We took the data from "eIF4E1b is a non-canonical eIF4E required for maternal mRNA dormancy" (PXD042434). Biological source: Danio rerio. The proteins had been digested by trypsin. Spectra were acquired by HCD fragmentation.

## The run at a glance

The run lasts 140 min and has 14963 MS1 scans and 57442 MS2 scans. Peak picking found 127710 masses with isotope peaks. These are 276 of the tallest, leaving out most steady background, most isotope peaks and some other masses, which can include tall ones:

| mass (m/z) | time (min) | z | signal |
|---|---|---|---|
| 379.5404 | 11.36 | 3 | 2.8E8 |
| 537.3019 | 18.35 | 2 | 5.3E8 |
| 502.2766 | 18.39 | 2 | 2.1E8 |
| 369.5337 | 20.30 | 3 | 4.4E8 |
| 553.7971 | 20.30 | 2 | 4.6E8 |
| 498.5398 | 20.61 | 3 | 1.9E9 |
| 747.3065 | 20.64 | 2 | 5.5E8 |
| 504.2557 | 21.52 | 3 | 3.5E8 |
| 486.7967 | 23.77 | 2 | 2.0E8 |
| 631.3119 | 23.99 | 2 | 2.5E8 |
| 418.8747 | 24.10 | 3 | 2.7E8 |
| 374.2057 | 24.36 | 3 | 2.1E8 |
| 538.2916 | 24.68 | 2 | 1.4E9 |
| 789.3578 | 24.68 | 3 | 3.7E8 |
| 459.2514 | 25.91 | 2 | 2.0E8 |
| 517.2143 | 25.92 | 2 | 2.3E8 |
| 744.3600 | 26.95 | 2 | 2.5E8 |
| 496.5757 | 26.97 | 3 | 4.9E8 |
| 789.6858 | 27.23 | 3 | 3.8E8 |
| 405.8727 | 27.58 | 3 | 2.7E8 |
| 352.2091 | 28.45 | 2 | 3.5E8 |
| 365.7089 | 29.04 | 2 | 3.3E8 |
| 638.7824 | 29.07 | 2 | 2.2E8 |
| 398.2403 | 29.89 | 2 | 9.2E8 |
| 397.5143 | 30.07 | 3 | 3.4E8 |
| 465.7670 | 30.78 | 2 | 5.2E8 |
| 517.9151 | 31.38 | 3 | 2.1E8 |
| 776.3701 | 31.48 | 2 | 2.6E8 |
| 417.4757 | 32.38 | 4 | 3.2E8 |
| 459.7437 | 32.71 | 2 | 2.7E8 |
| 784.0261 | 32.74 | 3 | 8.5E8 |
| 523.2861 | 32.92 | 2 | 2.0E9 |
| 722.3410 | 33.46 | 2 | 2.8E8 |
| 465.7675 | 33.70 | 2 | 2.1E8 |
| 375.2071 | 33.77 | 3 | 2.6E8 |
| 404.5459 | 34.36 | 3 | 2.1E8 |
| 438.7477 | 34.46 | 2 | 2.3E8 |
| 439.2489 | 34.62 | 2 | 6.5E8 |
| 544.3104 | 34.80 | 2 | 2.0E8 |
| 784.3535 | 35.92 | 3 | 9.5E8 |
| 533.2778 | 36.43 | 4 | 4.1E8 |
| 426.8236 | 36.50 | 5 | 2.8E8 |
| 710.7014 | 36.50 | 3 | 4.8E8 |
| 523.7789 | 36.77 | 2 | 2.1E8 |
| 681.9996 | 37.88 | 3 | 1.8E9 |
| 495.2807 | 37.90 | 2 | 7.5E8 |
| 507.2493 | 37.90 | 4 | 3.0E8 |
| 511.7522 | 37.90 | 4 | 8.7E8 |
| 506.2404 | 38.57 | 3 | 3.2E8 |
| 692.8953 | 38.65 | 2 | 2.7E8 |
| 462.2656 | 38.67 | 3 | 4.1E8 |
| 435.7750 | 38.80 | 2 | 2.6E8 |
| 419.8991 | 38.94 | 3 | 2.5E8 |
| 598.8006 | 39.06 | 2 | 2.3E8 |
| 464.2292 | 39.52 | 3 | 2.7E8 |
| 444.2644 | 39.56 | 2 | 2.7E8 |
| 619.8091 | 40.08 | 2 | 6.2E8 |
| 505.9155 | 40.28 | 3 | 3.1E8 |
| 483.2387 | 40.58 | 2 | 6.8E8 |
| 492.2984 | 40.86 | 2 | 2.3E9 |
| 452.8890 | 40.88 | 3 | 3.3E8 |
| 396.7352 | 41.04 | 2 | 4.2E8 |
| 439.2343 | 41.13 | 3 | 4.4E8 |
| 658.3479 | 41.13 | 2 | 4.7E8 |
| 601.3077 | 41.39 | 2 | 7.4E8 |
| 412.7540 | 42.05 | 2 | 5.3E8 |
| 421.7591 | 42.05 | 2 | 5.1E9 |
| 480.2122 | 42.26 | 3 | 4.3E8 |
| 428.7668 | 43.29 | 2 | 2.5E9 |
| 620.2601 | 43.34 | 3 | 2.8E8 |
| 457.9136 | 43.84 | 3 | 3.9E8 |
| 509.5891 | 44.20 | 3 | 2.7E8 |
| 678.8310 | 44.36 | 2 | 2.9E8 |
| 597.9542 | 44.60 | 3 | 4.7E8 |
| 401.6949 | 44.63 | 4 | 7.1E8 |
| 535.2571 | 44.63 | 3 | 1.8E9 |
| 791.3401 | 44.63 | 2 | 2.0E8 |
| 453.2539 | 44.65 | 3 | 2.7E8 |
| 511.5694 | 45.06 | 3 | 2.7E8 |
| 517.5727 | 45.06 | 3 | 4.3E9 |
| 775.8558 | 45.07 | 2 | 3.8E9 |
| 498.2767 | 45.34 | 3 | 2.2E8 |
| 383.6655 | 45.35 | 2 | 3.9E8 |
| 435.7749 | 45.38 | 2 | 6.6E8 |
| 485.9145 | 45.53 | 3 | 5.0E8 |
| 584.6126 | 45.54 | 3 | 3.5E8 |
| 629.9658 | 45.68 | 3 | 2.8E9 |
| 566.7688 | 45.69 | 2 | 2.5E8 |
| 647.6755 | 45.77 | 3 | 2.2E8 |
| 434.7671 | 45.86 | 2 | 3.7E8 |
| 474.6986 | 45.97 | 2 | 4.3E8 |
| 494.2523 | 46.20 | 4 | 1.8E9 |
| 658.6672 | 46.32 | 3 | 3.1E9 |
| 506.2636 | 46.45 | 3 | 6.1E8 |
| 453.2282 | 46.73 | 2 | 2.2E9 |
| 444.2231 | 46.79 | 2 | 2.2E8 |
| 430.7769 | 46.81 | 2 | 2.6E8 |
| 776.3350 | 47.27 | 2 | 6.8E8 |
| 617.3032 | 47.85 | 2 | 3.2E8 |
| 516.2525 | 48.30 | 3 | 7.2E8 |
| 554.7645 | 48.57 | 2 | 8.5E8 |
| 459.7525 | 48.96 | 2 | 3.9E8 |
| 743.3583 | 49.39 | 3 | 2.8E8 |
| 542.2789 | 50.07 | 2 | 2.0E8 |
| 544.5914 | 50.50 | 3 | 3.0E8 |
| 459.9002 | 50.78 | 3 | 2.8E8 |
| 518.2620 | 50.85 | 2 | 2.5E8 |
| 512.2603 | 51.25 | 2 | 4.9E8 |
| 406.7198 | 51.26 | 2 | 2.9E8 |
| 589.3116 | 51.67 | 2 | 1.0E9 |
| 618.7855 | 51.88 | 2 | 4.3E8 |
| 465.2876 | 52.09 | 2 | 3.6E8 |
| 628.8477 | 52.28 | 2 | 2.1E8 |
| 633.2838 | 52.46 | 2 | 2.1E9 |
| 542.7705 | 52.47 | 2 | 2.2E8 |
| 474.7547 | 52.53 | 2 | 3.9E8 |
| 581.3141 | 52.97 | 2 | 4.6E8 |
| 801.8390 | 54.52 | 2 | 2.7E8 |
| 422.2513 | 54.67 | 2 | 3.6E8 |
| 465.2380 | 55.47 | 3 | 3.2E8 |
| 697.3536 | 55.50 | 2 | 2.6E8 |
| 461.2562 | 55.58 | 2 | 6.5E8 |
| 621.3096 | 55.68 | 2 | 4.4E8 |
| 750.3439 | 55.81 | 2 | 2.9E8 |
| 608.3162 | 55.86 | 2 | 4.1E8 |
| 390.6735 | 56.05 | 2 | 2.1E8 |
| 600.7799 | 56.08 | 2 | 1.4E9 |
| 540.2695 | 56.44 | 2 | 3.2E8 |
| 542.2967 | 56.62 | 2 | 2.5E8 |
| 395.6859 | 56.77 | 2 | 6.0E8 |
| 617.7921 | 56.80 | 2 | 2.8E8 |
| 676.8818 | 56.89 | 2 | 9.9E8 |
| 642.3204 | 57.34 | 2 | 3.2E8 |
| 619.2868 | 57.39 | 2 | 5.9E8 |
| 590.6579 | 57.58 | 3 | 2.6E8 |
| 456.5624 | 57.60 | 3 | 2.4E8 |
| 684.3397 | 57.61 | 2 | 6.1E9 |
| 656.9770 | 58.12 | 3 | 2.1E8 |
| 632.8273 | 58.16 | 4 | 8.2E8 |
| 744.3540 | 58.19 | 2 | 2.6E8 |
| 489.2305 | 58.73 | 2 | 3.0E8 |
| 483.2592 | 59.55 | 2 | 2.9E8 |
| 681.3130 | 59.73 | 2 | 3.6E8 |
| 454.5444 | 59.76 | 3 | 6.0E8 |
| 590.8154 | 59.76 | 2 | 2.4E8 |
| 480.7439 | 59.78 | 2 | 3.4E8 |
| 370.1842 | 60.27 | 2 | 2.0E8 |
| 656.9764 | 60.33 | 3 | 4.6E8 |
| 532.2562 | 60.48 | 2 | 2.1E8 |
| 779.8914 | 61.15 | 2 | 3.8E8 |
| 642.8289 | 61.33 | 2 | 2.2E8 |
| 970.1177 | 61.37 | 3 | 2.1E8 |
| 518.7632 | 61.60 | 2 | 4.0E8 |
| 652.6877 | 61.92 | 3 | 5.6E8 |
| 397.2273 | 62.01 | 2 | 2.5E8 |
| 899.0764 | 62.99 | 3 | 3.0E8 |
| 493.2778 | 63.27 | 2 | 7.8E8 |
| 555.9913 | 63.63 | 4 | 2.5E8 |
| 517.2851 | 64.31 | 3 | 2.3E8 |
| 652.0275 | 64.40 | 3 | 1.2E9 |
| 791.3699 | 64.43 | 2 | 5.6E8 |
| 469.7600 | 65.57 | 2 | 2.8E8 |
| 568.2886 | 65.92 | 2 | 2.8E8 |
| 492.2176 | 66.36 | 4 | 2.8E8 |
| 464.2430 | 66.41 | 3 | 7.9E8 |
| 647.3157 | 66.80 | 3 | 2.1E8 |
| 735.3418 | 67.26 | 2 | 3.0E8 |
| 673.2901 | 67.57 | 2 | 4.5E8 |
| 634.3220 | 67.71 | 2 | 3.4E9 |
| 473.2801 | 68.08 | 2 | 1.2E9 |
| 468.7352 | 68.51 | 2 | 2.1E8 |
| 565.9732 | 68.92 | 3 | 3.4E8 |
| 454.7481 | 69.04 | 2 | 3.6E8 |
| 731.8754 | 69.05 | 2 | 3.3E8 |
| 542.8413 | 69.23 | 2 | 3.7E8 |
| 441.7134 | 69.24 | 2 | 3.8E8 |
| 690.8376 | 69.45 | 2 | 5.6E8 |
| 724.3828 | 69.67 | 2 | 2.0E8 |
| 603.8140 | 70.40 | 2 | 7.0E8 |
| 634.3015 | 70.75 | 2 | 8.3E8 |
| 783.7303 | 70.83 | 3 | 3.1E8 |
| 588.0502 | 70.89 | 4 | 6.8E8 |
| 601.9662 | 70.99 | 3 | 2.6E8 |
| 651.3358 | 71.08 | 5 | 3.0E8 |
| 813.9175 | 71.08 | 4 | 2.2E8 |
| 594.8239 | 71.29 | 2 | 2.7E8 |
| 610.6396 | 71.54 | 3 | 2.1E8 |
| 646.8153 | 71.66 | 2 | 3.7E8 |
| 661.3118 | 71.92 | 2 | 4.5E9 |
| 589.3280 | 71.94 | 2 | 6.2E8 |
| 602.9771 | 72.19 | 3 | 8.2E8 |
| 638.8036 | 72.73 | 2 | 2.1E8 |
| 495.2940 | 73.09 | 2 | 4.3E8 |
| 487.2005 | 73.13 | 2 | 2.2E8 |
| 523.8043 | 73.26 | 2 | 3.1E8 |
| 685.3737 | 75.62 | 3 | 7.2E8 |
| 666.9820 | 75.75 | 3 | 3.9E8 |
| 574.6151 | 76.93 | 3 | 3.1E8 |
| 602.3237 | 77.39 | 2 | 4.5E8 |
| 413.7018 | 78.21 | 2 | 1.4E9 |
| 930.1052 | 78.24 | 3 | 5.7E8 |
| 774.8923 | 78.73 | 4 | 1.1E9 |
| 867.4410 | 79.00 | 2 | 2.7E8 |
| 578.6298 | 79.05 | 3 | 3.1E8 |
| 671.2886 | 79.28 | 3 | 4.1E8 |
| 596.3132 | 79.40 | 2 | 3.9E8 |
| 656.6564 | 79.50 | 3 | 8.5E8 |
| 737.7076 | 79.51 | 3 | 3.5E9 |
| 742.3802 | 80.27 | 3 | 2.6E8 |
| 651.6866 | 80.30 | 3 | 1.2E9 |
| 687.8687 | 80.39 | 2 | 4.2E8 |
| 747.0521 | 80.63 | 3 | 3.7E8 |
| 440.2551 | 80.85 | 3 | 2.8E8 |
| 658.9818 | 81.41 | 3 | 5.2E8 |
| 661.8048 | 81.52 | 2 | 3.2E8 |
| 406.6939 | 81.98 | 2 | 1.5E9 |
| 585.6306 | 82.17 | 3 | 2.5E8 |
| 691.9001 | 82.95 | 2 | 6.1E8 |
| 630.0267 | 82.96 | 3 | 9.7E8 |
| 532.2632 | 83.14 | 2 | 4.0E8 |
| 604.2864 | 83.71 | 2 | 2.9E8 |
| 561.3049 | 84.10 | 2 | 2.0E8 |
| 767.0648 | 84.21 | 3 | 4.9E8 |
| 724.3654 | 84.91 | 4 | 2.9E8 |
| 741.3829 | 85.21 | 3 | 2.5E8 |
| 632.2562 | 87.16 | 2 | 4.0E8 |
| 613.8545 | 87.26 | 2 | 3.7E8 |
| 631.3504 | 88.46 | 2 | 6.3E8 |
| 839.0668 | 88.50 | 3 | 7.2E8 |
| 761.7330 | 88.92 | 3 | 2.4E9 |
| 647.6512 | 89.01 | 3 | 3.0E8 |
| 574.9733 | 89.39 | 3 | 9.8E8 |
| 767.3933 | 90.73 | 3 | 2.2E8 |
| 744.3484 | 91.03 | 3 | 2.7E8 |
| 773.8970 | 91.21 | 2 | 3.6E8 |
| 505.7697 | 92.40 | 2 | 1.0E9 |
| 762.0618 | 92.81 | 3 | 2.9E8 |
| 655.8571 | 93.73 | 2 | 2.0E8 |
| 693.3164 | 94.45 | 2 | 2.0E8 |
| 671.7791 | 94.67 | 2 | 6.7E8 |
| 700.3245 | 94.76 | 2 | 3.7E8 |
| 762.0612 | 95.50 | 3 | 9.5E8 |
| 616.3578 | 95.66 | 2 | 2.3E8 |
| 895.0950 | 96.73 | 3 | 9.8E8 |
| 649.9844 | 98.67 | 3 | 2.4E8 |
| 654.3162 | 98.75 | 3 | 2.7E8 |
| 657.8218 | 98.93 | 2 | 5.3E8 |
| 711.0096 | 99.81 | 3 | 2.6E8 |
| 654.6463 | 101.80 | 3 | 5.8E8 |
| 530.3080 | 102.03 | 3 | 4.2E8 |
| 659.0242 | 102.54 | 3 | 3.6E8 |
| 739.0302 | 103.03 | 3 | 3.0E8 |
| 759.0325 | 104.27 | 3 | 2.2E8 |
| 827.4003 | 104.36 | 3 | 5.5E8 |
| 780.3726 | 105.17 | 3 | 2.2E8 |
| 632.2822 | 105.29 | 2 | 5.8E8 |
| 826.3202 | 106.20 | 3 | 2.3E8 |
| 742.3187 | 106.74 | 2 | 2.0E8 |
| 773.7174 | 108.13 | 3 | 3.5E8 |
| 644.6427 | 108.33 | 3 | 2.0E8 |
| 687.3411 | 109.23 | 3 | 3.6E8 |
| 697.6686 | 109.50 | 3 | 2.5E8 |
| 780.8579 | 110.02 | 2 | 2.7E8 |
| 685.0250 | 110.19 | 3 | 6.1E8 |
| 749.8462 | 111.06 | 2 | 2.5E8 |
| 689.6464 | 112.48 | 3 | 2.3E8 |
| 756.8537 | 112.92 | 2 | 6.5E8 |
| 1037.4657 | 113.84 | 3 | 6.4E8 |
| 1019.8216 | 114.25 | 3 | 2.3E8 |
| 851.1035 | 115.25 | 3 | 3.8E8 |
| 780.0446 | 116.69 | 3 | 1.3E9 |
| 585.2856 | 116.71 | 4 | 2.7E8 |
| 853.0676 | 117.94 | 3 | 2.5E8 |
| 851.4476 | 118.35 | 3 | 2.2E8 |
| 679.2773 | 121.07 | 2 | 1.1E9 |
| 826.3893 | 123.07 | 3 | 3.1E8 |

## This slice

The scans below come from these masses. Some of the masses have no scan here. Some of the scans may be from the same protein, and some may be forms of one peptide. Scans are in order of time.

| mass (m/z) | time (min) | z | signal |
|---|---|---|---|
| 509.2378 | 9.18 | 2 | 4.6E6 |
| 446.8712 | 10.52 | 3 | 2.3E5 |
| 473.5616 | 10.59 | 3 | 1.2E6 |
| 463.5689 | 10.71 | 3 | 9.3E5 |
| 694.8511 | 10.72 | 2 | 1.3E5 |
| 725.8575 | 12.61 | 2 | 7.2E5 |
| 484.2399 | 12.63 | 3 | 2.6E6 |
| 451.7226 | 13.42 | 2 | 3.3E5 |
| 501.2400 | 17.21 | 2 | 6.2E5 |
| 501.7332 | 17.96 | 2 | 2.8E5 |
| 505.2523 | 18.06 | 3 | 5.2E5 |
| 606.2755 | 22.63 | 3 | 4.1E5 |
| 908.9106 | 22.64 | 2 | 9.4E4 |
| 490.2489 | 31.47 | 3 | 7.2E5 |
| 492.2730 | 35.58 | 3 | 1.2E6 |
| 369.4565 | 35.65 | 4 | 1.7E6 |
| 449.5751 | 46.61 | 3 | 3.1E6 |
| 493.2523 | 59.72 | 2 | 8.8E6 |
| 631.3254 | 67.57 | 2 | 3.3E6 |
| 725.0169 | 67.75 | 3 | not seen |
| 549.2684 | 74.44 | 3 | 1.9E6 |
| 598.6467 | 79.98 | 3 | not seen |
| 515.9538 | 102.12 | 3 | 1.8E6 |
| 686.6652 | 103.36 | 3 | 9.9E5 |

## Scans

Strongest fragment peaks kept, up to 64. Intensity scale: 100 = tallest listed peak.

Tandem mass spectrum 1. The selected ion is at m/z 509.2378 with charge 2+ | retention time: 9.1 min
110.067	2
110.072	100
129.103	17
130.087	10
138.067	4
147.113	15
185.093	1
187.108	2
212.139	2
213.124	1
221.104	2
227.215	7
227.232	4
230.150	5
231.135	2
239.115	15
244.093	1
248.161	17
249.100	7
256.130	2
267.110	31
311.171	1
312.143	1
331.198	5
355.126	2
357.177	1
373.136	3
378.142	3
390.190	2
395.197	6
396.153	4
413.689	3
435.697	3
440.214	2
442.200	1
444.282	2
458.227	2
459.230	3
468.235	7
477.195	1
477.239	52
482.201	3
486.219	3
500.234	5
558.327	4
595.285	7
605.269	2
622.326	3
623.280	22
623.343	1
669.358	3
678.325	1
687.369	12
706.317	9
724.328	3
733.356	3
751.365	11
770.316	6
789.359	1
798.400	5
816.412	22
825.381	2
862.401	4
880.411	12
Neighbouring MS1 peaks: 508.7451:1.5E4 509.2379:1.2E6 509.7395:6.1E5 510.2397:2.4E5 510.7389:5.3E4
Peptide call: HEENLM(+15.99)TK [confident]
Source protein: Large ribosomal subunit protein uL29 (rpl35, Q8JHJ1)
What each peak is: 110.07: Imm-H, 129.10: y1-H2O, 130.09: y1-NH3, 147.11: y1, 230.15: y2-H2O, 231.14: y2-NH3, 239.12: a2, 244.09: int EN, 248.16: y2, 249.10: b2-H2O, 267.11: b2, 312.14: b5++, 331.20: y3-CH4SO, 355.13: int EEN-H2O, 357.18: int ENL, 373.14: int EEN, 378.14: b3-H2O, 395.20: y3, 396.15: b3, 444.28: y4-CH4SO, 477.24: prec-CH4SO++, 486.22: int EENL, 500.23: prec-H2O++, 558.33: y5-CH4SO, 595.29: a5, 605.27: b5-H2O, 622.33: y5, 623.28: b5, 687.37: y6-CH4SO, 706.32: b6-CH4SO, 733.36: y6-H2O, 751.37: y6, 770.32: b6, 816.41: y7-CH4SO, 862.40: y7-H2O, 880.41: y7

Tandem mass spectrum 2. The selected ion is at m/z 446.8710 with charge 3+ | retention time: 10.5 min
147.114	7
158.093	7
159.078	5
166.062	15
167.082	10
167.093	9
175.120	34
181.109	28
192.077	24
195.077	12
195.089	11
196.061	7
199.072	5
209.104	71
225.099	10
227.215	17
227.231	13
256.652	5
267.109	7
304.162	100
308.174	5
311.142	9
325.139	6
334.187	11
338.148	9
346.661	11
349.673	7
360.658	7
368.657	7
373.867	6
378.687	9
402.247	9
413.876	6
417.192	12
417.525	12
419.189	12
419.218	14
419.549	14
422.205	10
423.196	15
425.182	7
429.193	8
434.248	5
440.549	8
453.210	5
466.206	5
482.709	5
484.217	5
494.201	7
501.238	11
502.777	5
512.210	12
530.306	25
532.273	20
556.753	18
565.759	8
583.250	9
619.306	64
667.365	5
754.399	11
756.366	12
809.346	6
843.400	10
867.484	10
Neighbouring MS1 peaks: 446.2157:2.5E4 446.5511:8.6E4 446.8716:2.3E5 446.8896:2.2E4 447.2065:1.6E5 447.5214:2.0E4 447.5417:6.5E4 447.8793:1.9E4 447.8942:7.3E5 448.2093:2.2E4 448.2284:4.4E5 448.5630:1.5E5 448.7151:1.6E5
Peptide call: AHESASHSIDER [probable]
Source protein: Dedicator of cytokinesis 5 (dock5, A8E1V7)
What each peak is: 158.09: y1-NH3, 159.08: int SA, 175.12: y1, 181.11: a2, 209.10: b2, 225.10: int SH, 267.11: int HE, 304.16: y2, 338.15: b3, 360.66: b7++, 378.69: y6++, 419.19: y3, 422.21: y7++, 423.20: y11+++, 425.18: b4, 453.21: int HSID, 501.24: y9++, 532.27: y4, 556.75: y10-H2O++, 565.76: y10++, 583.25: b6, 619.31: y5, 756.37: y6, 843.40: y7

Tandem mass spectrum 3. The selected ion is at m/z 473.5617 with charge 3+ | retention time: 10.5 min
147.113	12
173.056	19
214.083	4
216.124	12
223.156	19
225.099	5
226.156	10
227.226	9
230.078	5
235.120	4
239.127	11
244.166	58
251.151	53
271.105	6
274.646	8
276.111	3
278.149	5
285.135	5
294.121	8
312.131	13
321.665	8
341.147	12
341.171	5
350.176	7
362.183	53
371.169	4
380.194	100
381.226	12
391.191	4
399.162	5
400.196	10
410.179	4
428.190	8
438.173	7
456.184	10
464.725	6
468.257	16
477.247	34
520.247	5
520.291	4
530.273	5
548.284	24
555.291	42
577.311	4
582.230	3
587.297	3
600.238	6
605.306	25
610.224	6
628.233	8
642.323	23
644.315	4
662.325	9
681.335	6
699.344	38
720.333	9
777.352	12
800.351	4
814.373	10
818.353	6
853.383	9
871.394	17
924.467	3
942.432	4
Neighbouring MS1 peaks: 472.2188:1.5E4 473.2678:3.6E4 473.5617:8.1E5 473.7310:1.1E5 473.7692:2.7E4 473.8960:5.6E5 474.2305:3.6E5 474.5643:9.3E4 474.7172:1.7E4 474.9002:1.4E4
Peptide call: HLEPAGDGSSSHPK [confident]
Source protein: Alpha-adducin (add1, A0A8M9PQG8)
What each peak is: 147.11: y1, 173.06: int GD, 223.16: a2, 225.10: int SH, 226.16: y2-H2O, 230.08: int GDG, 235.12: int HP, 239.13: b4++, 244.17: y2, 251.15: b2, 274.65: b5++, 278.15: y5++, 294.12: int SSH-H2O, 312.13: int SSH, 321.67: y6++, 341.15: int PAGD, 341.17: y7-H2O++, 350.18: y7++, 362.18: b3-H2O, 380.19: b3, 381.23: y3, 399.16: int SSSH, 468.26: y4, 477.25: b4, 520.25: y11++, 520.29: a5, 530.27: b5-H2O, 548.28: b5, 555.29: y5, 577.31: a6, 587.30: b6-H2O, 605.31: b6, 642.32: y6, 681.34: y7-H2O, 699.34: y7, 720.33: b7, 777.35: b8, 814.37: y8, 853.38: y9-H2O, 871.39: y9, 942.43: y10

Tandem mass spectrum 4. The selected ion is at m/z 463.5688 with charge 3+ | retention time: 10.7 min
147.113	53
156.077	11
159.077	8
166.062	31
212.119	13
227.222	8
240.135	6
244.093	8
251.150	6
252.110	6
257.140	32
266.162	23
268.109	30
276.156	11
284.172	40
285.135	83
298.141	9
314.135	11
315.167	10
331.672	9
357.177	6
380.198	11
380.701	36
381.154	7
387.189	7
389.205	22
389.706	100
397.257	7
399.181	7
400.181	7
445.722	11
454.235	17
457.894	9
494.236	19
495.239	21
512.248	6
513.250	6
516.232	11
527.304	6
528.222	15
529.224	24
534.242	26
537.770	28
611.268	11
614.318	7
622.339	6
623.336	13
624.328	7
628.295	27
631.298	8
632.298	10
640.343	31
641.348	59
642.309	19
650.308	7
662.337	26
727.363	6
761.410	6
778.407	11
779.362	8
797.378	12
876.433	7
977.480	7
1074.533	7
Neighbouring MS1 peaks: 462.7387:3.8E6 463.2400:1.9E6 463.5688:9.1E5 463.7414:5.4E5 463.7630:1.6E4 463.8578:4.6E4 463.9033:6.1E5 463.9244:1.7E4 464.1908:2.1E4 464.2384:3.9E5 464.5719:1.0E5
Peptide call: KGEPTDVKEEEK [confident]
Source protein: Histone deacetylase 1 (hdac1, A0A2R8QIW0)
What each peak is: 147.11: y1, 257.14: b5++, 276.16: y2, 298.14: b3-NH3, 314.14: int PTD, 315.17: b3, 331.67: y5++, 387.19: y3-H2O, 457.89: prec-NH3+++, 516.23: y4-H2O, 534.24: y4, 537.77: y9++, 611.27: b6-NH3, 628.30: b6, 662.34: y5, 727.36: b7, 761.41: y6, 876.43: y7, 977.48: y8, 1074.53: y9
Probably mixed in: FHNEIHK/2 at m/z 462.74, with 284.17: y2, 285.14: b2, 397.26: y3, 399.18: b3, 528.22: b4, 640.34: y5

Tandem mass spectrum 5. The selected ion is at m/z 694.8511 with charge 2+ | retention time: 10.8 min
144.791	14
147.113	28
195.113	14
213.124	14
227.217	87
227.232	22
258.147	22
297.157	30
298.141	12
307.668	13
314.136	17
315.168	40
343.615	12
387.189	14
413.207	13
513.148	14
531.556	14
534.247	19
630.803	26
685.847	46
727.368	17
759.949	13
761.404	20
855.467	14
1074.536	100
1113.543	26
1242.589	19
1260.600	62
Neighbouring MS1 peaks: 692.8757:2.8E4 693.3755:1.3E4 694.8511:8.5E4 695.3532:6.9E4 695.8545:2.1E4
Same neutral mass as scan 4, at another charge and at about the same time. Shared peaks include that scan's b3, b7, y1, y4, y6 and y9.
Peptide call: KGEPTDVKEEEK [confident]
Source protein: Histone deacetylase 1 (hdac1, A0A2R8QIW0)
What each peak is: 147.11: y1, 258.15: y2-H2O, 297.16: b3-H2O, 298.14: b3-NH3, 314.14: int PTD, 315.17: b3, 387.19: y3-H2O, 413.21: int PTDV, 534.25: y4, 630.80: y11++, 685.85: prec-H2O++, 727.37: b7, 761.40: y6, 855.47: b8, 1074.54: y9, 1113.54: b10, 1242.59: b11, 1260.60: y11

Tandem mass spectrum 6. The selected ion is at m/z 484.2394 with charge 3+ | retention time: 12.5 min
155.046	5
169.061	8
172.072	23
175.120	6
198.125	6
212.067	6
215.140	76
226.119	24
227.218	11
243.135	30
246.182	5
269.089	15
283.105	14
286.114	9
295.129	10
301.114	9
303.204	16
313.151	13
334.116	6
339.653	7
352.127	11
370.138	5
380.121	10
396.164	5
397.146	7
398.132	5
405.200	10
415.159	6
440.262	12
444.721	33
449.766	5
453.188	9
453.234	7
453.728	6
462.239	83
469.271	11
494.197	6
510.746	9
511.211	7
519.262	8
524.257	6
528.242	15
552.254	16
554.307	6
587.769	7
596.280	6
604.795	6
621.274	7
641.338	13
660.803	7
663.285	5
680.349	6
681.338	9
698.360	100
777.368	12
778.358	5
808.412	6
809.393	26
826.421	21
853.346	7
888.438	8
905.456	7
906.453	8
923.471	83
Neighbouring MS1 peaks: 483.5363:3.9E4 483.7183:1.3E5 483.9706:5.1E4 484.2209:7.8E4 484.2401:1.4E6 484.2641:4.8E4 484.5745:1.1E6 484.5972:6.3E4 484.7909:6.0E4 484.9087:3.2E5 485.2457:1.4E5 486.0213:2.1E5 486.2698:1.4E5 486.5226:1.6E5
Peptide call: LEGNNPQGSNHGVK [confident]
Source protein: small monomeric GTPase (rab8a, A4FVK4)
What each peak is: 172.07: int GN, 198.13: int PQ-CO, 215.14: a2, 226.12: int PQ, 243.14: b2, 246.18: y2, 283.11: int EGN-H2O, 286.11: int GNN, 301.11: int EGN, 303.20: y3, 396.16: int GSNH, 405.20: y8-NH3++, 415.16: int EGNN, 440.26: y4, 453.23: y9-H2O++, 453.73: y9-NH3++, 462.24: y9++, 510.75: y10-NH3++, 511.21: b5-NH3, 519.26: y10++, 528.24: b5, 554.31: y5, 596.28: y12-NH3++, 604.80: y12++, 621.27: int PQGSNH, 641.34: y6, 660.80: y13-NH3++, 680.35: y7-H2O, 681.34: y7-NH3, 698.36: y7, 808.41: y8-H2O, 809.39: y8-NH3, 826.42: y8, 905.46: y9-H2O, 906.45: y9-NH3, 923.47: y9

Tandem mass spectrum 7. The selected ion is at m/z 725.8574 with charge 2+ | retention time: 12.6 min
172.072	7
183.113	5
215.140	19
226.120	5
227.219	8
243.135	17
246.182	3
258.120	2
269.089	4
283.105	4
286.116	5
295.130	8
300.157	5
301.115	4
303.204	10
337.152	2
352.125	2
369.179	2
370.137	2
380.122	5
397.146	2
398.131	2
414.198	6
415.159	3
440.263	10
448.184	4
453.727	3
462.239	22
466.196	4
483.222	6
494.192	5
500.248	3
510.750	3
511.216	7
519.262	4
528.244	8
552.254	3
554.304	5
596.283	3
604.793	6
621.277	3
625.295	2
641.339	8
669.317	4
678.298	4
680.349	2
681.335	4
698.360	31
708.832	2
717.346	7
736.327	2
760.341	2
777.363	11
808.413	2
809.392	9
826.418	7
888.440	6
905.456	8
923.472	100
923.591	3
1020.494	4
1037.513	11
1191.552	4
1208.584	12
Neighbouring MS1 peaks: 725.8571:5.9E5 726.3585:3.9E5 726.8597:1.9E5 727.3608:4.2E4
Same neutral mass as scan 6, at another charge and at about the same time. Shared peaks include that scan's y5, y6, y7, y8, y9, y9++, y10++ and y12++.
Peptide call: LEGNNPQGSNHGVK [confident]
Source protein: small monomeric GTPase (rab8a, A4FVK4)
What each peak is: 172.07: int GN, 215.14: a2, 226.12: int PQ, 243.14: b2, 246.18: y2, 283.11: int EGN-H2O, 286.12: int GNN, 300.16: b3, 301.12: int EGN, 303.20: y3, 414.20: b4, 415.16: int EGNN, 440.26: y4, 453.73: y9-NH3++, 462.24: y9++, 500.25: a5, 510.75: y10-NH3++, 511.22: b5-NH3, 519.26: y10++, 528.24: b5, 554.30: y5, 596.28: y12-NH3++, 604.79: y12++, 621.28: int PQGSNH, 625.30: b6, 641.34: y6, 669.32: y13++, 680.35: y7-H2O, 681.34: y7-NH3, 698.36: y7, 717.35: prec-NH3++, 736.33: b7-NH3, 808.41: y8-H2O, 809.39: y8-NH3, 826.42: y8, 905.46: y9-H2O, 923.47: y9, 1020.49: y10-NH3, 1037.51: y10, 1191.55: y12-NH3, 1208.58: y12

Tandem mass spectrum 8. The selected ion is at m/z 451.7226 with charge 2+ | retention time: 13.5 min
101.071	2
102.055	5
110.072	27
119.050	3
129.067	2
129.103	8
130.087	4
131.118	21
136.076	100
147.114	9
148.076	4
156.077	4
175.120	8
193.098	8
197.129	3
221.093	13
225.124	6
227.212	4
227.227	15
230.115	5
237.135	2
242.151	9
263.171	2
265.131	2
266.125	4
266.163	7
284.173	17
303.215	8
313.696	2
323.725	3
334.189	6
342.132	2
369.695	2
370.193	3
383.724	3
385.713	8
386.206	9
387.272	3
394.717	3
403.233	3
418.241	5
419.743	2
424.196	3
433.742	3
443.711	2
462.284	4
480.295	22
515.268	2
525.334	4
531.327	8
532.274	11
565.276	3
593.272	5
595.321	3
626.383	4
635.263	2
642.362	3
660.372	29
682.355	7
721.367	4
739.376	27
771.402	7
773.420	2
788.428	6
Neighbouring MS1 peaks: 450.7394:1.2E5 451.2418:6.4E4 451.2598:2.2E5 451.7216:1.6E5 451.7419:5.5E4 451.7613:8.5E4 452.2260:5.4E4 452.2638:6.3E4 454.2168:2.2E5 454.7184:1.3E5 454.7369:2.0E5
Peptide call: YGSDPVHK [confident]
Source protein: Propionate--CoA ligase (acss2, F1QAA7)
What each peak is: 110.07: Imm-H, 129.10: y1-H2O, 130.09: y1-NH3, 136.08: Imm-Y, 147.11: y1, 193.10: a2, 197.13: int PV, 221.09: b2, 237.14: int VH, 266.16: y2-H2O, 284.17: y2, 334.19: int PVH, 370.19: y7++, 462.28: y4-H2O, 480.30: y4, 595.32: y5, 682.36: y6, 721.37: y7-H2O, 739.38: y7

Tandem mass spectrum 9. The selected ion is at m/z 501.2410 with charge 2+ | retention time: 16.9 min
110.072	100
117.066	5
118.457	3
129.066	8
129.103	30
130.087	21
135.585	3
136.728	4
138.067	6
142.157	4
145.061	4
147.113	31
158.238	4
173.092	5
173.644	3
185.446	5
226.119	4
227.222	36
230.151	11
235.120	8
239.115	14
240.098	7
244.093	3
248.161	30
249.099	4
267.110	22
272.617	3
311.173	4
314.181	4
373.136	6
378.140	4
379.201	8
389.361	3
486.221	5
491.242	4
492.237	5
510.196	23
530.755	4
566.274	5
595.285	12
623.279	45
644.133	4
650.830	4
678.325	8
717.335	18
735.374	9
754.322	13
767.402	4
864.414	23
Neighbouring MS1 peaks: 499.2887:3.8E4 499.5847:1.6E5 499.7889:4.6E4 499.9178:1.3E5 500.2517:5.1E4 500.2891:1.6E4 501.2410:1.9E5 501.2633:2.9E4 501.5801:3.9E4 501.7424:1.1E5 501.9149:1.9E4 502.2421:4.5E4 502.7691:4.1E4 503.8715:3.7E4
Against scan 1, the neutral mass is about 15.99 Da lighter. Recurring here: scan 1's b2, b5, y1 and y2. Moved by the same mass: that scan's b6 to 754.32, y3 to 379.20, y6 to 735.37, y7 to 864.41.
Peptide call: HEENLMTK [confident]
Source protein: Large ribosomal subunit protein uL29 (rpl35, Q8JHJ1)
What each peak is: 110.07: Imm-H, 129.10: y1-H2O, 130.09: y1-NH3, 147.11: y1, 230.15: y2-H2O, 239.12: a2, 244.09: int EN, 248.16: y2, 249.10: b2-H2O, 267.11: b2, 373.14: int EEN, 378.14: b3-H2O, 379.20: y3, 486.22: int EENL, 492.24: prec-H2O++, 510.20: b4, 595.29: a5, 623.28: b5, 735.37: y6, 754.32: b6, 864.41: y7

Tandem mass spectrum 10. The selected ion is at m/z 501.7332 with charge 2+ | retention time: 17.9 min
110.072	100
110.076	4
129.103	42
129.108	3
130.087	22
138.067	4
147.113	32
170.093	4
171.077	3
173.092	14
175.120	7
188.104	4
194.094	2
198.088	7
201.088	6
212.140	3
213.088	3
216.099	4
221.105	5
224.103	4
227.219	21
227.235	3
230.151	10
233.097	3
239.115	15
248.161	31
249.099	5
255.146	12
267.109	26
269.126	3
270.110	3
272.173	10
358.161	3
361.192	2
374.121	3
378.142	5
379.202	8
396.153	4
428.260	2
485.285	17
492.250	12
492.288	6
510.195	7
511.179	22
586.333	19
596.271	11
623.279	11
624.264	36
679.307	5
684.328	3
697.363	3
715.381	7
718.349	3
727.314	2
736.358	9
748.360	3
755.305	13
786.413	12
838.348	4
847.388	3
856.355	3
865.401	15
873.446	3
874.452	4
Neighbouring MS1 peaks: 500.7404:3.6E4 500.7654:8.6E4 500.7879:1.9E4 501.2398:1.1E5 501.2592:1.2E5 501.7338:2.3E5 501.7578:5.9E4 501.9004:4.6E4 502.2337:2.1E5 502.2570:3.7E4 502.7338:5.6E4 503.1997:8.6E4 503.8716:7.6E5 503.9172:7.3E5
Compared with scan 9, this peptide measures about 0.98 Da heavier. Recurring here: that scan's b2, y1, y2 and y3. Shifted by that mass: that scan's b4 to 511.18, b5 to 624.26, b6 to 755.31, y6 to 736.36, y7 to 865.40.
Peptide call: HEEN(+0.98)LMTK [confident]
Source protein: Large ribosomal subunit protein uL29 (rpl35, Q8JHJ1)
What each peak is: 110.07: Imm-H, 129.10: y1-H2O, 130.09: y1-NH3, 147.11: y1, 230.15: y2-H2O, 233.10: int MT, 239.12: a2, 248.16: y2, 249.10: b2-H2O, 267.11: b2, 358.16: int EN(+0.98)L, 361.19: y3-H2O, 374.12: int EEN(+0.98), 378.14: b3-H2O, 379.20: y3, 396.15: b3, 492.29: y4, 511.18: b4, 596.27: a5, 624.26: b5, 718.35: y6-H2O, 727.31: a6, 736.36: y6, 755.31: b6, 838.35: b7-H2O, 847.39: y7-H2O, 856.36: b7, 865.40: y7

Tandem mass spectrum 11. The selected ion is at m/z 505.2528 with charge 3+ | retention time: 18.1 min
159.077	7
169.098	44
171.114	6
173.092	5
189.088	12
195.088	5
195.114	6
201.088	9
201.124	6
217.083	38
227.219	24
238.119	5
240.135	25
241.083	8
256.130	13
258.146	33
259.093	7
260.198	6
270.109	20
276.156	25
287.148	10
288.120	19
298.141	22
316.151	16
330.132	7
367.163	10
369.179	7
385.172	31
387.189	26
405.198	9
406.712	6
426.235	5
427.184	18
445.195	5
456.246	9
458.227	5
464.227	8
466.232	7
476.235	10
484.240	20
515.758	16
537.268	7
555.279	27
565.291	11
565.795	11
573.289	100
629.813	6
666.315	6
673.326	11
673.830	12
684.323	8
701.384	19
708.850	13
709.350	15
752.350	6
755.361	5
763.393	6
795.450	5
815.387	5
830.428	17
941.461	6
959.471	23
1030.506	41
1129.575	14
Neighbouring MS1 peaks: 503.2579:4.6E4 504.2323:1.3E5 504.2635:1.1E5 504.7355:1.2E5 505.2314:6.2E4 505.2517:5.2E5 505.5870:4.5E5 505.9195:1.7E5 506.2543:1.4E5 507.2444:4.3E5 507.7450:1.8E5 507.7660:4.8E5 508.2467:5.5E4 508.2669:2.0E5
Peptide call: PASEVAEEKPAEEK [confident]
Source protein: Myristoylated alanine-rich C-kinase substrate (marcksb, F6NXD5)
What each peak is: 159.08: int AS, 169.10: b2, 171.11: int VA, 173.09: int AE-CO, 189.09: int SE-CO, 201.09: int AE, 217.08: int SE, 238.12: b3-H2O, 241.08: int EE-H2O, 256.13: b3, 258.15: y2-H2O, 259.09: int EE, 270.11: int ASE-H2O, 276.16: y2, 287.15: y5++, 288.12: int ASE, 298.14: int PAE, 316.15: int SEV, 330.13: int AEE, 367.16: b4-H2O, 385.17: b4, 387.19: y3-H2O, 405.20: y3, 406.71: y7-H2O++, 426.24: int EKPA, 427.18: int PAEE, 456.25: a5, 458.23: y4-H2O, 466.23: b5-H2O, 476.24: y4, 484.24: b5, 515.76: y9++, 537.27: b6-H2O, 555.28: b6, 565.29: y10++, 565.80: y10++ M+1, 573.29: y5, 629.81: y11++, 666.32: b7-H2O, 673.33: y12++, 673.83: y12++ M+1, 684.32: b7, 701.38: y6, 708.85: y13++, 709.35: y13++ M+1, 830.43: y7, 941.46: b9, 959.47: y8, 1030.51: y9, 1129.58: y10

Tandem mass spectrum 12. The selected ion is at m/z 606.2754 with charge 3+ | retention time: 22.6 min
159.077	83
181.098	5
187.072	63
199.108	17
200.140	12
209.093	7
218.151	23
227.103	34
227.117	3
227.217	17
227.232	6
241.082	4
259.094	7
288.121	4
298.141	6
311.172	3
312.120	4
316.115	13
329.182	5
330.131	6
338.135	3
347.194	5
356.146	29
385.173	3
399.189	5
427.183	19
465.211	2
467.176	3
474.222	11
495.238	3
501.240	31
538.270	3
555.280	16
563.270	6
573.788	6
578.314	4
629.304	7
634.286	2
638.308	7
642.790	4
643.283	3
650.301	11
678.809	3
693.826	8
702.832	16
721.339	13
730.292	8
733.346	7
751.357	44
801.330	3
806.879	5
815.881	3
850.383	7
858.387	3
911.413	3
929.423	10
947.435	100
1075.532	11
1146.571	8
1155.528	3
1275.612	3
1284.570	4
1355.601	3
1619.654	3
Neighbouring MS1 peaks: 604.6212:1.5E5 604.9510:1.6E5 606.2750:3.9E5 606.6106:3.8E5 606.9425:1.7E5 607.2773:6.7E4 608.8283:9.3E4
Peptide call: DAEPEEAKPEASSEEAK [confident]
Source protein: Myristoylated alanine-rich C-kinase substrate (marcksb, F6NXD5)
What each peak is: 159.08: a2, 187.07: b2, 199.11: int EP-CO, 200.14: y2-H2O, 209.09: int EP-H2O, 218.15: y2, 227.10: int EP, 241.08: int EE-H2O, 259.09: int EE, 288.12: a3, 298.14: int AEP, 312.12: int EEA-H2O, 316.12: b3, 329.18: y3-H2O, 330.13: int EEA, 338.14: int EPE-H2O, 347.19: y3, 356.15: int EPE, 385.17: int PEAS, 427.18: b8-NH3++, 474.22: y9++, 501.24: y14+++, 538.27: y10++, 555.28: int PEEAK, 563.27: y5, 573.79: y11++, 629.30: y12-H2O++, 638.31: y12++, 650.30: y6, 693.83: y13-H2O++, 702.83: y13++, 721.34: y7, 751.36: y14++, 806.88: y15-H2O++, 815.88: y15++, 850.38: y8, 929.42: y9-H2O, 947.44: y9, 1075.53: y10, 1146.57: y11, 1275.61: y12

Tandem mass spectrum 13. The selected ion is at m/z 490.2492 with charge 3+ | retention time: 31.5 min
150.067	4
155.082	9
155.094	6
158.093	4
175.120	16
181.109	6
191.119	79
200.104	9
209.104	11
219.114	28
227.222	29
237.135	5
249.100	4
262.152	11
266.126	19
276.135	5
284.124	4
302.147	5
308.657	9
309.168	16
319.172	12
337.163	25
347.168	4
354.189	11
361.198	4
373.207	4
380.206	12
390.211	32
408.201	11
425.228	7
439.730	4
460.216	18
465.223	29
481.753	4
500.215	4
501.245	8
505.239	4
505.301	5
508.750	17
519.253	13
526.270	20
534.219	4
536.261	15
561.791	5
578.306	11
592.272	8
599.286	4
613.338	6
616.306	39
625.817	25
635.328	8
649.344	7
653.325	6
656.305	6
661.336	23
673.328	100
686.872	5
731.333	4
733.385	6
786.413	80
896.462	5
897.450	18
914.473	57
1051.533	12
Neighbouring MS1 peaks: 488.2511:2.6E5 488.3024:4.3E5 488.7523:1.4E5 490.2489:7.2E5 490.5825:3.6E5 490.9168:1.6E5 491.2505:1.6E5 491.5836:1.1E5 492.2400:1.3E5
Peptide call: FAGAAHQLGPEAGSR [confident]
Source protein: IK cytokine (ik, Q860B9)
What each peak is: 155.08: int GP, 158.09: y1-NH3, 175.12: y1, 181.11: int AH-CO, 191.12: a2, 200.10: int AGA, 209.10: int AH, 219.11: b2, 262.15: y2, 266.13: int HQ, 276.14: b3, 284.12: int GPE, 302.15: y3-NH3, 308.66: y6++, 319.17: y3, 337.16: int AHQ, 390.21: y4, 408.20: int AAHQ, 501.25: y5-H2O, 519.25: y5, 526.27: y10++, 561.79: y11++, 616.31: y6, 625.82: y13++, 656.31: y7-NH3, 661.34: y14++, 673.33: y7, 786.41: y8, 896.46: y9-H2O, 897.45: y9-NH3, 914.47: y9, 1051.53: y10

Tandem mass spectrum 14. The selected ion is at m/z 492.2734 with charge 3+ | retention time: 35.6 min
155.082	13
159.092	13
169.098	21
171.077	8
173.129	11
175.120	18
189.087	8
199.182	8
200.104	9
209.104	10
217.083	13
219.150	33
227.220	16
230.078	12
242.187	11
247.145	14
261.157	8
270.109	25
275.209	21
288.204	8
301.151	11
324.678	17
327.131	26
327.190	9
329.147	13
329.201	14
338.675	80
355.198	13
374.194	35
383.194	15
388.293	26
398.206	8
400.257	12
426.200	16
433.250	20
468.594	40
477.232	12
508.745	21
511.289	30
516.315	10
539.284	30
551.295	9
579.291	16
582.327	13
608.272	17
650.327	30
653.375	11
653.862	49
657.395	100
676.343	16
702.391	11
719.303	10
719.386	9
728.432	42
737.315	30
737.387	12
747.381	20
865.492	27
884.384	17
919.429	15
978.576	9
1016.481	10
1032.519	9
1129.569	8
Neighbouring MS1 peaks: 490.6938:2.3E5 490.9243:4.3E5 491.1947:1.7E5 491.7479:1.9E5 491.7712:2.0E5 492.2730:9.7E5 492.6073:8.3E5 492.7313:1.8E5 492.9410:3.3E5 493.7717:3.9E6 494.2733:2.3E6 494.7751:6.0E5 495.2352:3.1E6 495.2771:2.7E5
Peptide call: APGGDVLHAPGDLKK [confident]
Source protein: Propionate--CoA ligase (acss2, F1QAA7)
What each peak is: 169.10: b2, 230.08: int GGD, 270.11: int PGD, 275.21: y2, 327.13: int PGGD, 329.15: int GGDV, 329.20: y6++, 374.19: b8++, 383.19: int PGDL, 388.29: y3, 426.20: int PGGDV, 433.25: y8++, 468.59: y14+++, 511.29: int PGDLK, 539.28: int PGGDVL, 653.86: y13++, 657.40: y6, 702.39: y14++, 719.39: a8, 728.43: y7, 747.38: b8, 865.49: y8, 978.58: y9

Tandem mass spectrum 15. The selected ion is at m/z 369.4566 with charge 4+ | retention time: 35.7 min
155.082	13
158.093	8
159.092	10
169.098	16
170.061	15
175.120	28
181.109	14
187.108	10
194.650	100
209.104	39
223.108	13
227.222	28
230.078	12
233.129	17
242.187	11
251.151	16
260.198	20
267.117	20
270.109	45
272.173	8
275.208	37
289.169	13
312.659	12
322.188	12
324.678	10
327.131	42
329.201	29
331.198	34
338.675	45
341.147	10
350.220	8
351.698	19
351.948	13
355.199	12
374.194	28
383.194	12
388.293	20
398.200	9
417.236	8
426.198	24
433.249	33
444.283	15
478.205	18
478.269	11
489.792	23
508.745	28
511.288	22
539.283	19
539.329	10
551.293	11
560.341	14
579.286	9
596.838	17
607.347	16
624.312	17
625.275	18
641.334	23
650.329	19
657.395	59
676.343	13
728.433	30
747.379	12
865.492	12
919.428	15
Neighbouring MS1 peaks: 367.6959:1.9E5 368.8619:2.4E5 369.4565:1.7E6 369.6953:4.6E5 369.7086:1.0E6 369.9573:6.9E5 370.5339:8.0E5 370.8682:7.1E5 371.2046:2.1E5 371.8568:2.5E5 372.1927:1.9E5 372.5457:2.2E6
Same neutral mass as scan 14, in a different charge state and at about the same time. Recurring here: scan 14's b8++, y2, y3, y6, y6++, y7, y8 and y8++.
Peptide call: APGGDVLHAPGDLKK [confident]
Source protein: Propionate--CoA ligase (acss2, F1QAA7)
What each peak is: 169.10: b2, 194.65: y3++, 230.08: int GGD, 270.11: int PGD, 275.21: y2, 289.17: y8+++, 322.19: int LHA, 327.13: int PGGD, 329.20: y6++, 341.15: int APGD, 350.22: int VLH, 351.70: y14++++, 351.95: y14++++ M+1, 374.19: b8++, 383.19: int PGDL, 388.29: y3, 417.24: y12+++, 426.20: int PGGDV, 433.25: y8++, 489.79: y9++, 511.29: int PGDLK, 539.28: int PGGDVL, 539.33: y10++, 560.34: y5, 596.84: y11++, 657.40: y6, 728.43: y7, 747.38: b8, 865.49: y8

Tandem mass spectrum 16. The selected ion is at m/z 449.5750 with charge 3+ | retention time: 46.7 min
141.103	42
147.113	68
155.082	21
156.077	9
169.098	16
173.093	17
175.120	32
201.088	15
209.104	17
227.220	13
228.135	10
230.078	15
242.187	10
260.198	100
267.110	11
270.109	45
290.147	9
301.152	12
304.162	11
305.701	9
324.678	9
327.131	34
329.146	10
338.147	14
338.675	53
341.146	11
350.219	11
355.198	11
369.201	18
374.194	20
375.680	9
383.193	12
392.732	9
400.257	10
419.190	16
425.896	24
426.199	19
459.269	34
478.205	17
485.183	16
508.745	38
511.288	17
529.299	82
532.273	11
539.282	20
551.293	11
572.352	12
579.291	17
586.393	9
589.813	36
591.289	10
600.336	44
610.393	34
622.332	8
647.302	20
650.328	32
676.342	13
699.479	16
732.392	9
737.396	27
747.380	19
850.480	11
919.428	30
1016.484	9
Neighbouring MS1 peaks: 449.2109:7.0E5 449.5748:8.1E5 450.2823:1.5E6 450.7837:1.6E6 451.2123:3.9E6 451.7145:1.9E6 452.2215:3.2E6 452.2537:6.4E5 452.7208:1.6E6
Against scan 15, this peptide measures about 128.09 Da lighter. Recurring here: that scan's b2, b8 and b8++. Moved by the same mass: that scan's y2 to 147.11 (y1 here), y3 to 260.20 (y2 here), y6 to 529.30 (y5 here), y7 to 600.34 (y6 here), y8 to 737.40 (y7 here).
Peptide call: APGGDVLHAPGDLK [confident]
Source protein: Propionate--CoA ligase (acss2, F1QAA7)
What each peak is: 141.10: a2, 147.11: y1, 169.10: b2, 230.08: int GGD, 242.19: y2-H2O, 260.20: y2, 270.11: int PGD, 327.13: int PGGD, 329.15: int GGDV, 341.15: int APGD, 350.22: int VLH, 369.20: y7++, 374.19: b8++, 383.19: int PGDL, 425.90: y13+++, 426.20: int PGGDV, 511.29: y5-H2O, 529.30: y5, 539.28: int PGGDVL, 589.81: y12++, 600.34: y6, 737.40: y7, 747.38: b8, 850.48: y8

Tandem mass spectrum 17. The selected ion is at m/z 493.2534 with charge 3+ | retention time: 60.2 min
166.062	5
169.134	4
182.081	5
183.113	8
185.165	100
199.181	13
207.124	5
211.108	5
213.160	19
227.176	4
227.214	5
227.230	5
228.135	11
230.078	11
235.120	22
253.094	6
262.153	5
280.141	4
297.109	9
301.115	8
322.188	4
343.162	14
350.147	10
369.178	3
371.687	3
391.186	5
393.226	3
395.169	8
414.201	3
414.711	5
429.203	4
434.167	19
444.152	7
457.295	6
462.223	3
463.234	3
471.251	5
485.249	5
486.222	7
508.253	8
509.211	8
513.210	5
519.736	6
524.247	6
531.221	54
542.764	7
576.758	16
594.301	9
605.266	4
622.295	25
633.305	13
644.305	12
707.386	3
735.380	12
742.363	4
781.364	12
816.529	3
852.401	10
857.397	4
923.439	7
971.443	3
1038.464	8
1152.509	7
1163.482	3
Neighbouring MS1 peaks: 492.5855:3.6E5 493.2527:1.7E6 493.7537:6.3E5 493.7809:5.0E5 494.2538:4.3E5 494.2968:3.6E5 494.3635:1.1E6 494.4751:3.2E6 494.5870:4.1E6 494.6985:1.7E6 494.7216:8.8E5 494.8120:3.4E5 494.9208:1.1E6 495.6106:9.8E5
Peptide call: none found

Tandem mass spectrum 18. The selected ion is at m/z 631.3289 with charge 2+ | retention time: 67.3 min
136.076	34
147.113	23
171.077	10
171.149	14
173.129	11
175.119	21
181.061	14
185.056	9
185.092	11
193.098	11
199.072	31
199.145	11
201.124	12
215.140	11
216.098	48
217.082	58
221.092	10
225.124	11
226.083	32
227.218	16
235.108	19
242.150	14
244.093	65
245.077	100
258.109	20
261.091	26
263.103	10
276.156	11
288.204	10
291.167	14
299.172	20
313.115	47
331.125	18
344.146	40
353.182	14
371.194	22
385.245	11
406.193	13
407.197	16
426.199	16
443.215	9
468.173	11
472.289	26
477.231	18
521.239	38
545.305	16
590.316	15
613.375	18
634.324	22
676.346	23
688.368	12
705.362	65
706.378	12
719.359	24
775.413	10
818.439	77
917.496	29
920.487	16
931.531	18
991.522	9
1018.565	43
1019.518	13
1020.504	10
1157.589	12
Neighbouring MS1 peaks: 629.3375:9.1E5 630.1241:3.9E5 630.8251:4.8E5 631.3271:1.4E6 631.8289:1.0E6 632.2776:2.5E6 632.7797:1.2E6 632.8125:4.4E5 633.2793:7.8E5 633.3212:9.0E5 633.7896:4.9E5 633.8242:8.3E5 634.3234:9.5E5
Peptide call: NESLIAINMEK [confident]
Source protein: Family with sequence similarity 162 member A (fam162a, F1QIC6)
What each peak is: 147.11: y1, 216.10: a2, 226.08: b2-H2O, 244.09: b2, 276.16: y2, 299.17: int AIN, 313.12: b3-H2O, 331.13: b3, 353.18: y6++, 385.25: int SLIA, 407.20: y3, 426.20: b4-H2O, 521.24: y4, 634.32: y5, 705.36: y6, 818.44: y7, 931.53: y8, 1018.57: y9

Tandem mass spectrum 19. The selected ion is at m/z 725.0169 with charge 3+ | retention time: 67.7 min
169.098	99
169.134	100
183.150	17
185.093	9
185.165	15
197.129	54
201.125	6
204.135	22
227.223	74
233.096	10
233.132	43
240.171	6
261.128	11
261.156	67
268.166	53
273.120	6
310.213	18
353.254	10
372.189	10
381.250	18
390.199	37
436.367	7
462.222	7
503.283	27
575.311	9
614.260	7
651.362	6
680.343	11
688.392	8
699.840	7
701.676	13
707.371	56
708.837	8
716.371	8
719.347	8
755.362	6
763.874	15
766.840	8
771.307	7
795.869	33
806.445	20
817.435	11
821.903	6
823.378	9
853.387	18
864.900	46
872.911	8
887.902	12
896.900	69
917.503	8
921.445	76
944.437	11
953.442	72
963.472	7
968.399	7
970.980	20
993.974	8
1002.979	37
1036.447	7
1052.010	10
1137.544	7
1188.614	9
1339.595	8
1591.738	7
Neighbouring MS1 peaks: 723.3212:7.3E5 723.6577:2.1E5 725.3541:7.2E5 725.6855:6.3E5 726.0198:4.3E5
Peptide call: no confident match

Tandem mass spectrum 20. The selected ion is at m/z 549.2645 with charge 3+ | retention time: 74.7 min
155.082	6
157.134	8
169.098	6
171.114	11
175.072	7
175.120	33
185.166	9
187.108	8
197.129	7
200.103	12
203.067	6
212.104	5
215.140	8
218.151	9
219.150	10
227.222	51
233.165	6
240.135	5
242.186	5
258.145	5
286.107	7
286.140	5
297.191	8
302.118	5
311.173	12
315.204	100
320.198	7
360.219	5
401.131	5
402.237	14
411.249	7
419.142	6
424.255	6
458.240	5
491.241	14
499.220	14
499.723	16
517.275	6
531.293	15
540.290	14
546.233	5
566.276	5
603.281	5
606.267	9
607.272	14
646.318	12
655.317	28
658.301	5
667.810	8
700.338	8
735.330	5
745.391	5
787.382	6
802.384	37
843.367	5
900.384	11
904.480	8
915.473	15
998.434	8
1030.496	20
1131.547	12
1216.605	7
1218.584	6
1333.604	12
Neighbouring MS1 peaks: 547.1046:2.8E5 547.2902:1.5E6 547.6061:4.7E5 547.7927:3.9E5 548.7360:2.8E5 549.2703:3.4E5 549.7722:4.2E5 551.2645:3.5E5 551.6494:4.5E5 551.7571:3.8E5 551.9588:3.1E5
Peptide call: AAGIDSTDLFDEVHR [confident]
Source protein: Cytochrome b5 reductase 4 (cyb5r4, Q502I6)
What each peak is: 175.12: y1, 200.10: b3, 286.14: int GID, 411.25: y3, 419.14: int DSTD, 458.24: y7++, 540.29: y4, 566.28: y9++, 655.32: y5, 658.30: y11-H2O++, 802.38: y6, 915.47: y7, 1030.50: y8, 1131.55: y9, 1218.58: y10, 1333.60: y11

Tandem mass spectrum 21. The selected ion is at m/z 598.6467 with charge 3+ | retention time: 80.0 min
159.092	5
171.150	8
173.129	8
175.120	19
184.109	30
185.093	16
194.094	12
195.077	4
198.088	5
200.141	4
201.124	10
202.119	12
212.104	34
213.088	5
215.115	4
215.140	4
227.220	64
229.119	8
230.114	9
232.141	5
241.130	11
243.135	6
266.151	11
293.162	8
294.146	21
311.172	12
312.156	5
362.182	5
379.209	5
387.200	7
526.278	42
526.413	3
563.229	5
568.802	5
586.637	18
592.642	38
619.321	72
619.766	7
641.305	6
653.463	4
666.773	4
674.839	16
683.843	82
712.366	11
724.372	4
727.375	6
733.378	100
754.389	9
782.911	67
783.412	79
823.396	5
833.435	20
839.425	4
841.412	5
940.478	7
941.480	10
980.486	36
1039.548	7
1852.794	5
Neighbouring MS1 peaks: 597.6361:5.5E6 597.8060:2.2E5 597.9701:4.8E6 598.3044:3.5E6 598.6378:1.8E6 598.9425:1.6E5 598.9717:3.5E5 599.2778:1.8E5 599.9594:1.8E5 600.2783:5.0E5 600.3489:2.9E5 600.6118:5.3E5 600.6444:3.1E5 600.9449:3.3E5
Peptide call: QTVVETRPELDFFGR [confident]
Source protein: Chromosome transmission fidelity protein 18 homolog (chtf18, F1QF60)
What each peak is: 173.13: int TV-CO, 175.12: y1, 201.12: int TV, 202.12: a2, 212.10: b2-H2O, 213.09: b2-NH3, 215.12: y2-NH3, 215.14: int EL-CO, 229.12: int VE, 230.11: b2, 232.14: y2, 243.14: int EL, 311.17: b3-H2O, 312.16: b3-NH3, 362.18: y3-NH3, 379.21: y3, 387.20: int ETR, 526.28: y4, 568.80: y9++, 592.64: prec-H2O+++, 619.32: y10++, 641.31: y5, 674.84: y11-H2O++, 683.84: y11++, 724.37: y12-H2O++, 733.38: y12++, 754.39: y6, 782.91: y13++, 783.41: y13++ M+1, 833.44: y14++, 980.49: y8

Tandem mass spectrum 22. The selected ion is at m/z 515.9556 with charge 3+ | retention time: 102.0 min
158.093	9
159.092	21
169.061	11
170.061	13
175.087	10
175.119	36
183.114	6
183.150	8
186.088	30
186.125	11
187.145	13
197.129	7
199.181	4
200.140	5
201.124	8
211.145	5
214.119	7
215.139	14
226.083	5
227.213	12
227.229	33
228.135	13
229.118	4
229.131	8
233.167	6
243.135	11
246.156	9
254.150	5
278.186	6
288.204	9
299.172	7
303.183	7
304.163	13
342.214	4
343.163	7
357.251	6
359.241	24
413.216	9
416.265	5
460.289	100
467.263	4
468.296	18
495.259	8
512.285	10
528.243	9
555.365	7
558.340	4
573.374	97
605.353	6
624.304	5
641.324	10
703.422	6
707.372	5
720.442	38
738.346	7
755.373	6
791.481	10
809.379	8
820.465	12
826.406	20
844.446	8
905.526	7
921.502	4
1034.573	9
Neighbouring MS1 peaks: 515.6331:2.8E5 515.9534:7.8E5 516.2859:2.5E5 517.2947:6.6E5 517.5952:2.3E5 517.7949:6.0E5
Peptide call: ANINVENAFLTLAR [probable]
Source protein: small monomeric GTPase (rab8a, A4FVK4)
What each peak is: 158.09: a2, 169.06: b2-NH3, 175.12: y1, 186.09: b2, 186.13: int NV-CO, 187.15: int LT-CO, 197.13: int LT-H2O, 200.14: int NI-CO, 201.12: int VE-CO, 214.12: int NV, 215.14: int LT, 228.14: int NI, 229.12: int VE, 229.13: y2-NH3, 246.16: y2, 278.19: y5-H2O++, 299.17: b3, 342.21: y3-NH3, 343.16: int NVE, 359.24: y3, 413.22: b4, 460.29: y4, 495.26: b5-NH3, 512.29: b5, 555.37: y5-H2O, 573.37: y5, 624.30: b6-NH3, 641.32: b6, 703.42: y6-NH3, 720.44: y6, 738.35: b7-NH3, 755.37: b7, 791.48: y7, 809.38: b8-NH3, 826.41: b8, 905.53: y8, 1034.57: y9

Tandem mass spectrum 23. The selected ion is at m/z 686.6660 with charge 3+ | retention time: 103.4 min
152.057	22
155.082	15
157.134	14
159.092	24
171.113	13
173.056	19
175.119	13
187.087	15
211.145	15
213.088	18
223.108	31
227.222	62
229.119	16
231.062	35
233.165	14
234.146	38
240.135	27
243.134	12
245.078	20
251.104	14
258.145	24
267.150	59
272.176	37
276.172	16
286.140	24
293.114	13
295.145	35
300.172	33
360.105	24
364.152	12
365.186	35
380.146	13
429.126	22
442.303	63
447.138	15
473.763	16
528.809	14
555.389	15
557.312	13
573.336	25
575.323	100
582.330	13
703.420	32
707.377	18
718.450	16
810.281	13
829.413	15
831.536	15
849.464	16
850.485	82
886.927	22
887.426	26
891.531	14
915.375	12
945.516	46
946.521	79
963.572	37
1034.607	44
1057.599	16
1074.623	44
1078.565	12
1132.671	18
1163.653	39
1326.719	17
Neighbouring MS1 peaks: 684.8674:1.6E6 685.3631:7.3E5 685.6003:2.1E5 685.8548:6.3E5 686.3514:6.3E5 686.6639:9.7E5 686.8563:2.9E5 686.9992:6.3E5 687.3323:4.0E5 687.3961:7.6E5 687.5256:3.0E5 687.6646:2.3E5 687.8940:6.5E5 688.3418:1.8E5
Peptide call: DGIDDESYEAIFKPIMSK [confident]
Source protein: Histone deacetylase 1 (hdac1, A0A2R8QIW0)
What each peak is: 173.06: b2, 234.15: y2, 258.15: a3, 286.14: b3, 360.11: int DDE, 364.15: int YEA, 365.19: y3, 380.15: int ESY, 447.14: int DDES, 557.31: y5-H2O, 575.32: y5, 582.33: y10++, 703.42: y6, 707.38: y12++, 829.41: y14++, 850.49: y7, 886.93: y15++, 887.43: y15++ M+1, 963.57: y8, 1034.61: y9, 1163.65: y10, 1326.72: y11

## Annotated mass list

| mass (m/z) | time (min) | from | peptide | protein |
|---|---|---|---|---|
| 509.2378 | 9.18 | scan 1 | HEENLM(+15.99)TK | rpl35 |
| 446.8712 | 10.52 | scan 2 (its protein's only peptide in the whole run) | AHESASHSIDER | dock5 (rests on one peptide) |
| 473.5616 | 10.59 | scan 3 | HLEPAGDGSSSHPK | add1 |
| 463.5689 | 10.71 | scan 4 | KGEPTDVKEEEK | hdac1 |
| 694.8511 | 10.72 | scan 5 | KGEPTDVKEEEK | hdac1 |
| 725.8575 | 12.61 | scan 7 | LEGNNPQGSNHGVK | rab8a |
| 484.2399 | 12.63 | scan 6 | LEGNNPQGSNHGVK | rab8a |
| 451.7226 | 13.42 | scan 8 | YGSDPVHK | acss2 |
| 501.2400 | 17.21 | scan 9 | HEENLMTK | rpl35 |
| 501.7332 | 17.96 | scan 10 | HEEN(+0.98)LMTK | rpl35 |
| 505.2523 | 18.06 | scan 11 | PASEVAEEKPAEEK | marcksb |
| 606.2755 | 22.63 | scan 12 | DAEPEEAKPEASSEEAK | marcksb |
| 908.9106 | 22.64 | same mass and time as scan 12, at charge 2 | DAEPEEAKPEASSEEAK | marcksb |
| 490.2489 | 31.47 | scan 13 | FAGAAHQLGPEAGSR | IK cytokine (Q860B9) |
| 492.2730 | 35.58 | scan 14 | APGGDVLHAPGDLKK | acss2 |
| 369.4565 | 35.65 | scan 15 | APGGDVLHAPGDLKK | acss2 |
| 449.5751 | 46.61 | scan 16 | APGGDVLHAPGDLK | acss2 |
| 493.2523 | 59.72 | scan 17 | not assigned | - |
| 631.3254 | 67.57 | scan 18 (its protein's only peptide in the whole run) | NESLIAINMEK | fam162a (rests on one peptide) |
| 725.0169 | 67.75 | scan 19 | not assigned | - |
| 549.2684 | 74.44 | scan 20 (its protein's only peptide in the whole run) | AAGIDSTDLFDEVHR | cyb5r4 (rests on one peptide) |
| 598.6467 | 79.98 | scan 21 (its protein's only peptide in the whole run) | QTVVETRPELDFFGR | chtf18 (rests on one peptide) |
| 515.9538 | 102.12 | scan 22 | ANINVENAFLTLAR | rab8a |
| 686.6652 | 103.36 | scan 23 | DGIDDESYEAIFKPIMSK | hdac1 |

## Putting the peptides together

- Scans 4, 5 and 23: 2 peptides of Histone deacetylase 1 (hdac1, A0A2R8QIW0). These scans cover residues 231-248 and 455-466 of its 484 residues.
- Scans 6, 7 and 22: 2 peptides of small monomeric GTPase (rab8a, A4FVK4). These scans cover residues 154-167 and 177-190 of its 207 residues.
- Scans 8, 14, 15 and 16: 3 peptides of Propionate--CoA ligase (acss2, F1QAA7). These scans cover residues 6-20 and 416-423 of its 698 residues.
- Scans 11 and 12: 2 peptides of Myristoylated alanine-rich C-kinase substrate (marcksb, F6NXD5). These scans cover residues 154-170 and 192-205 of its 227 residues.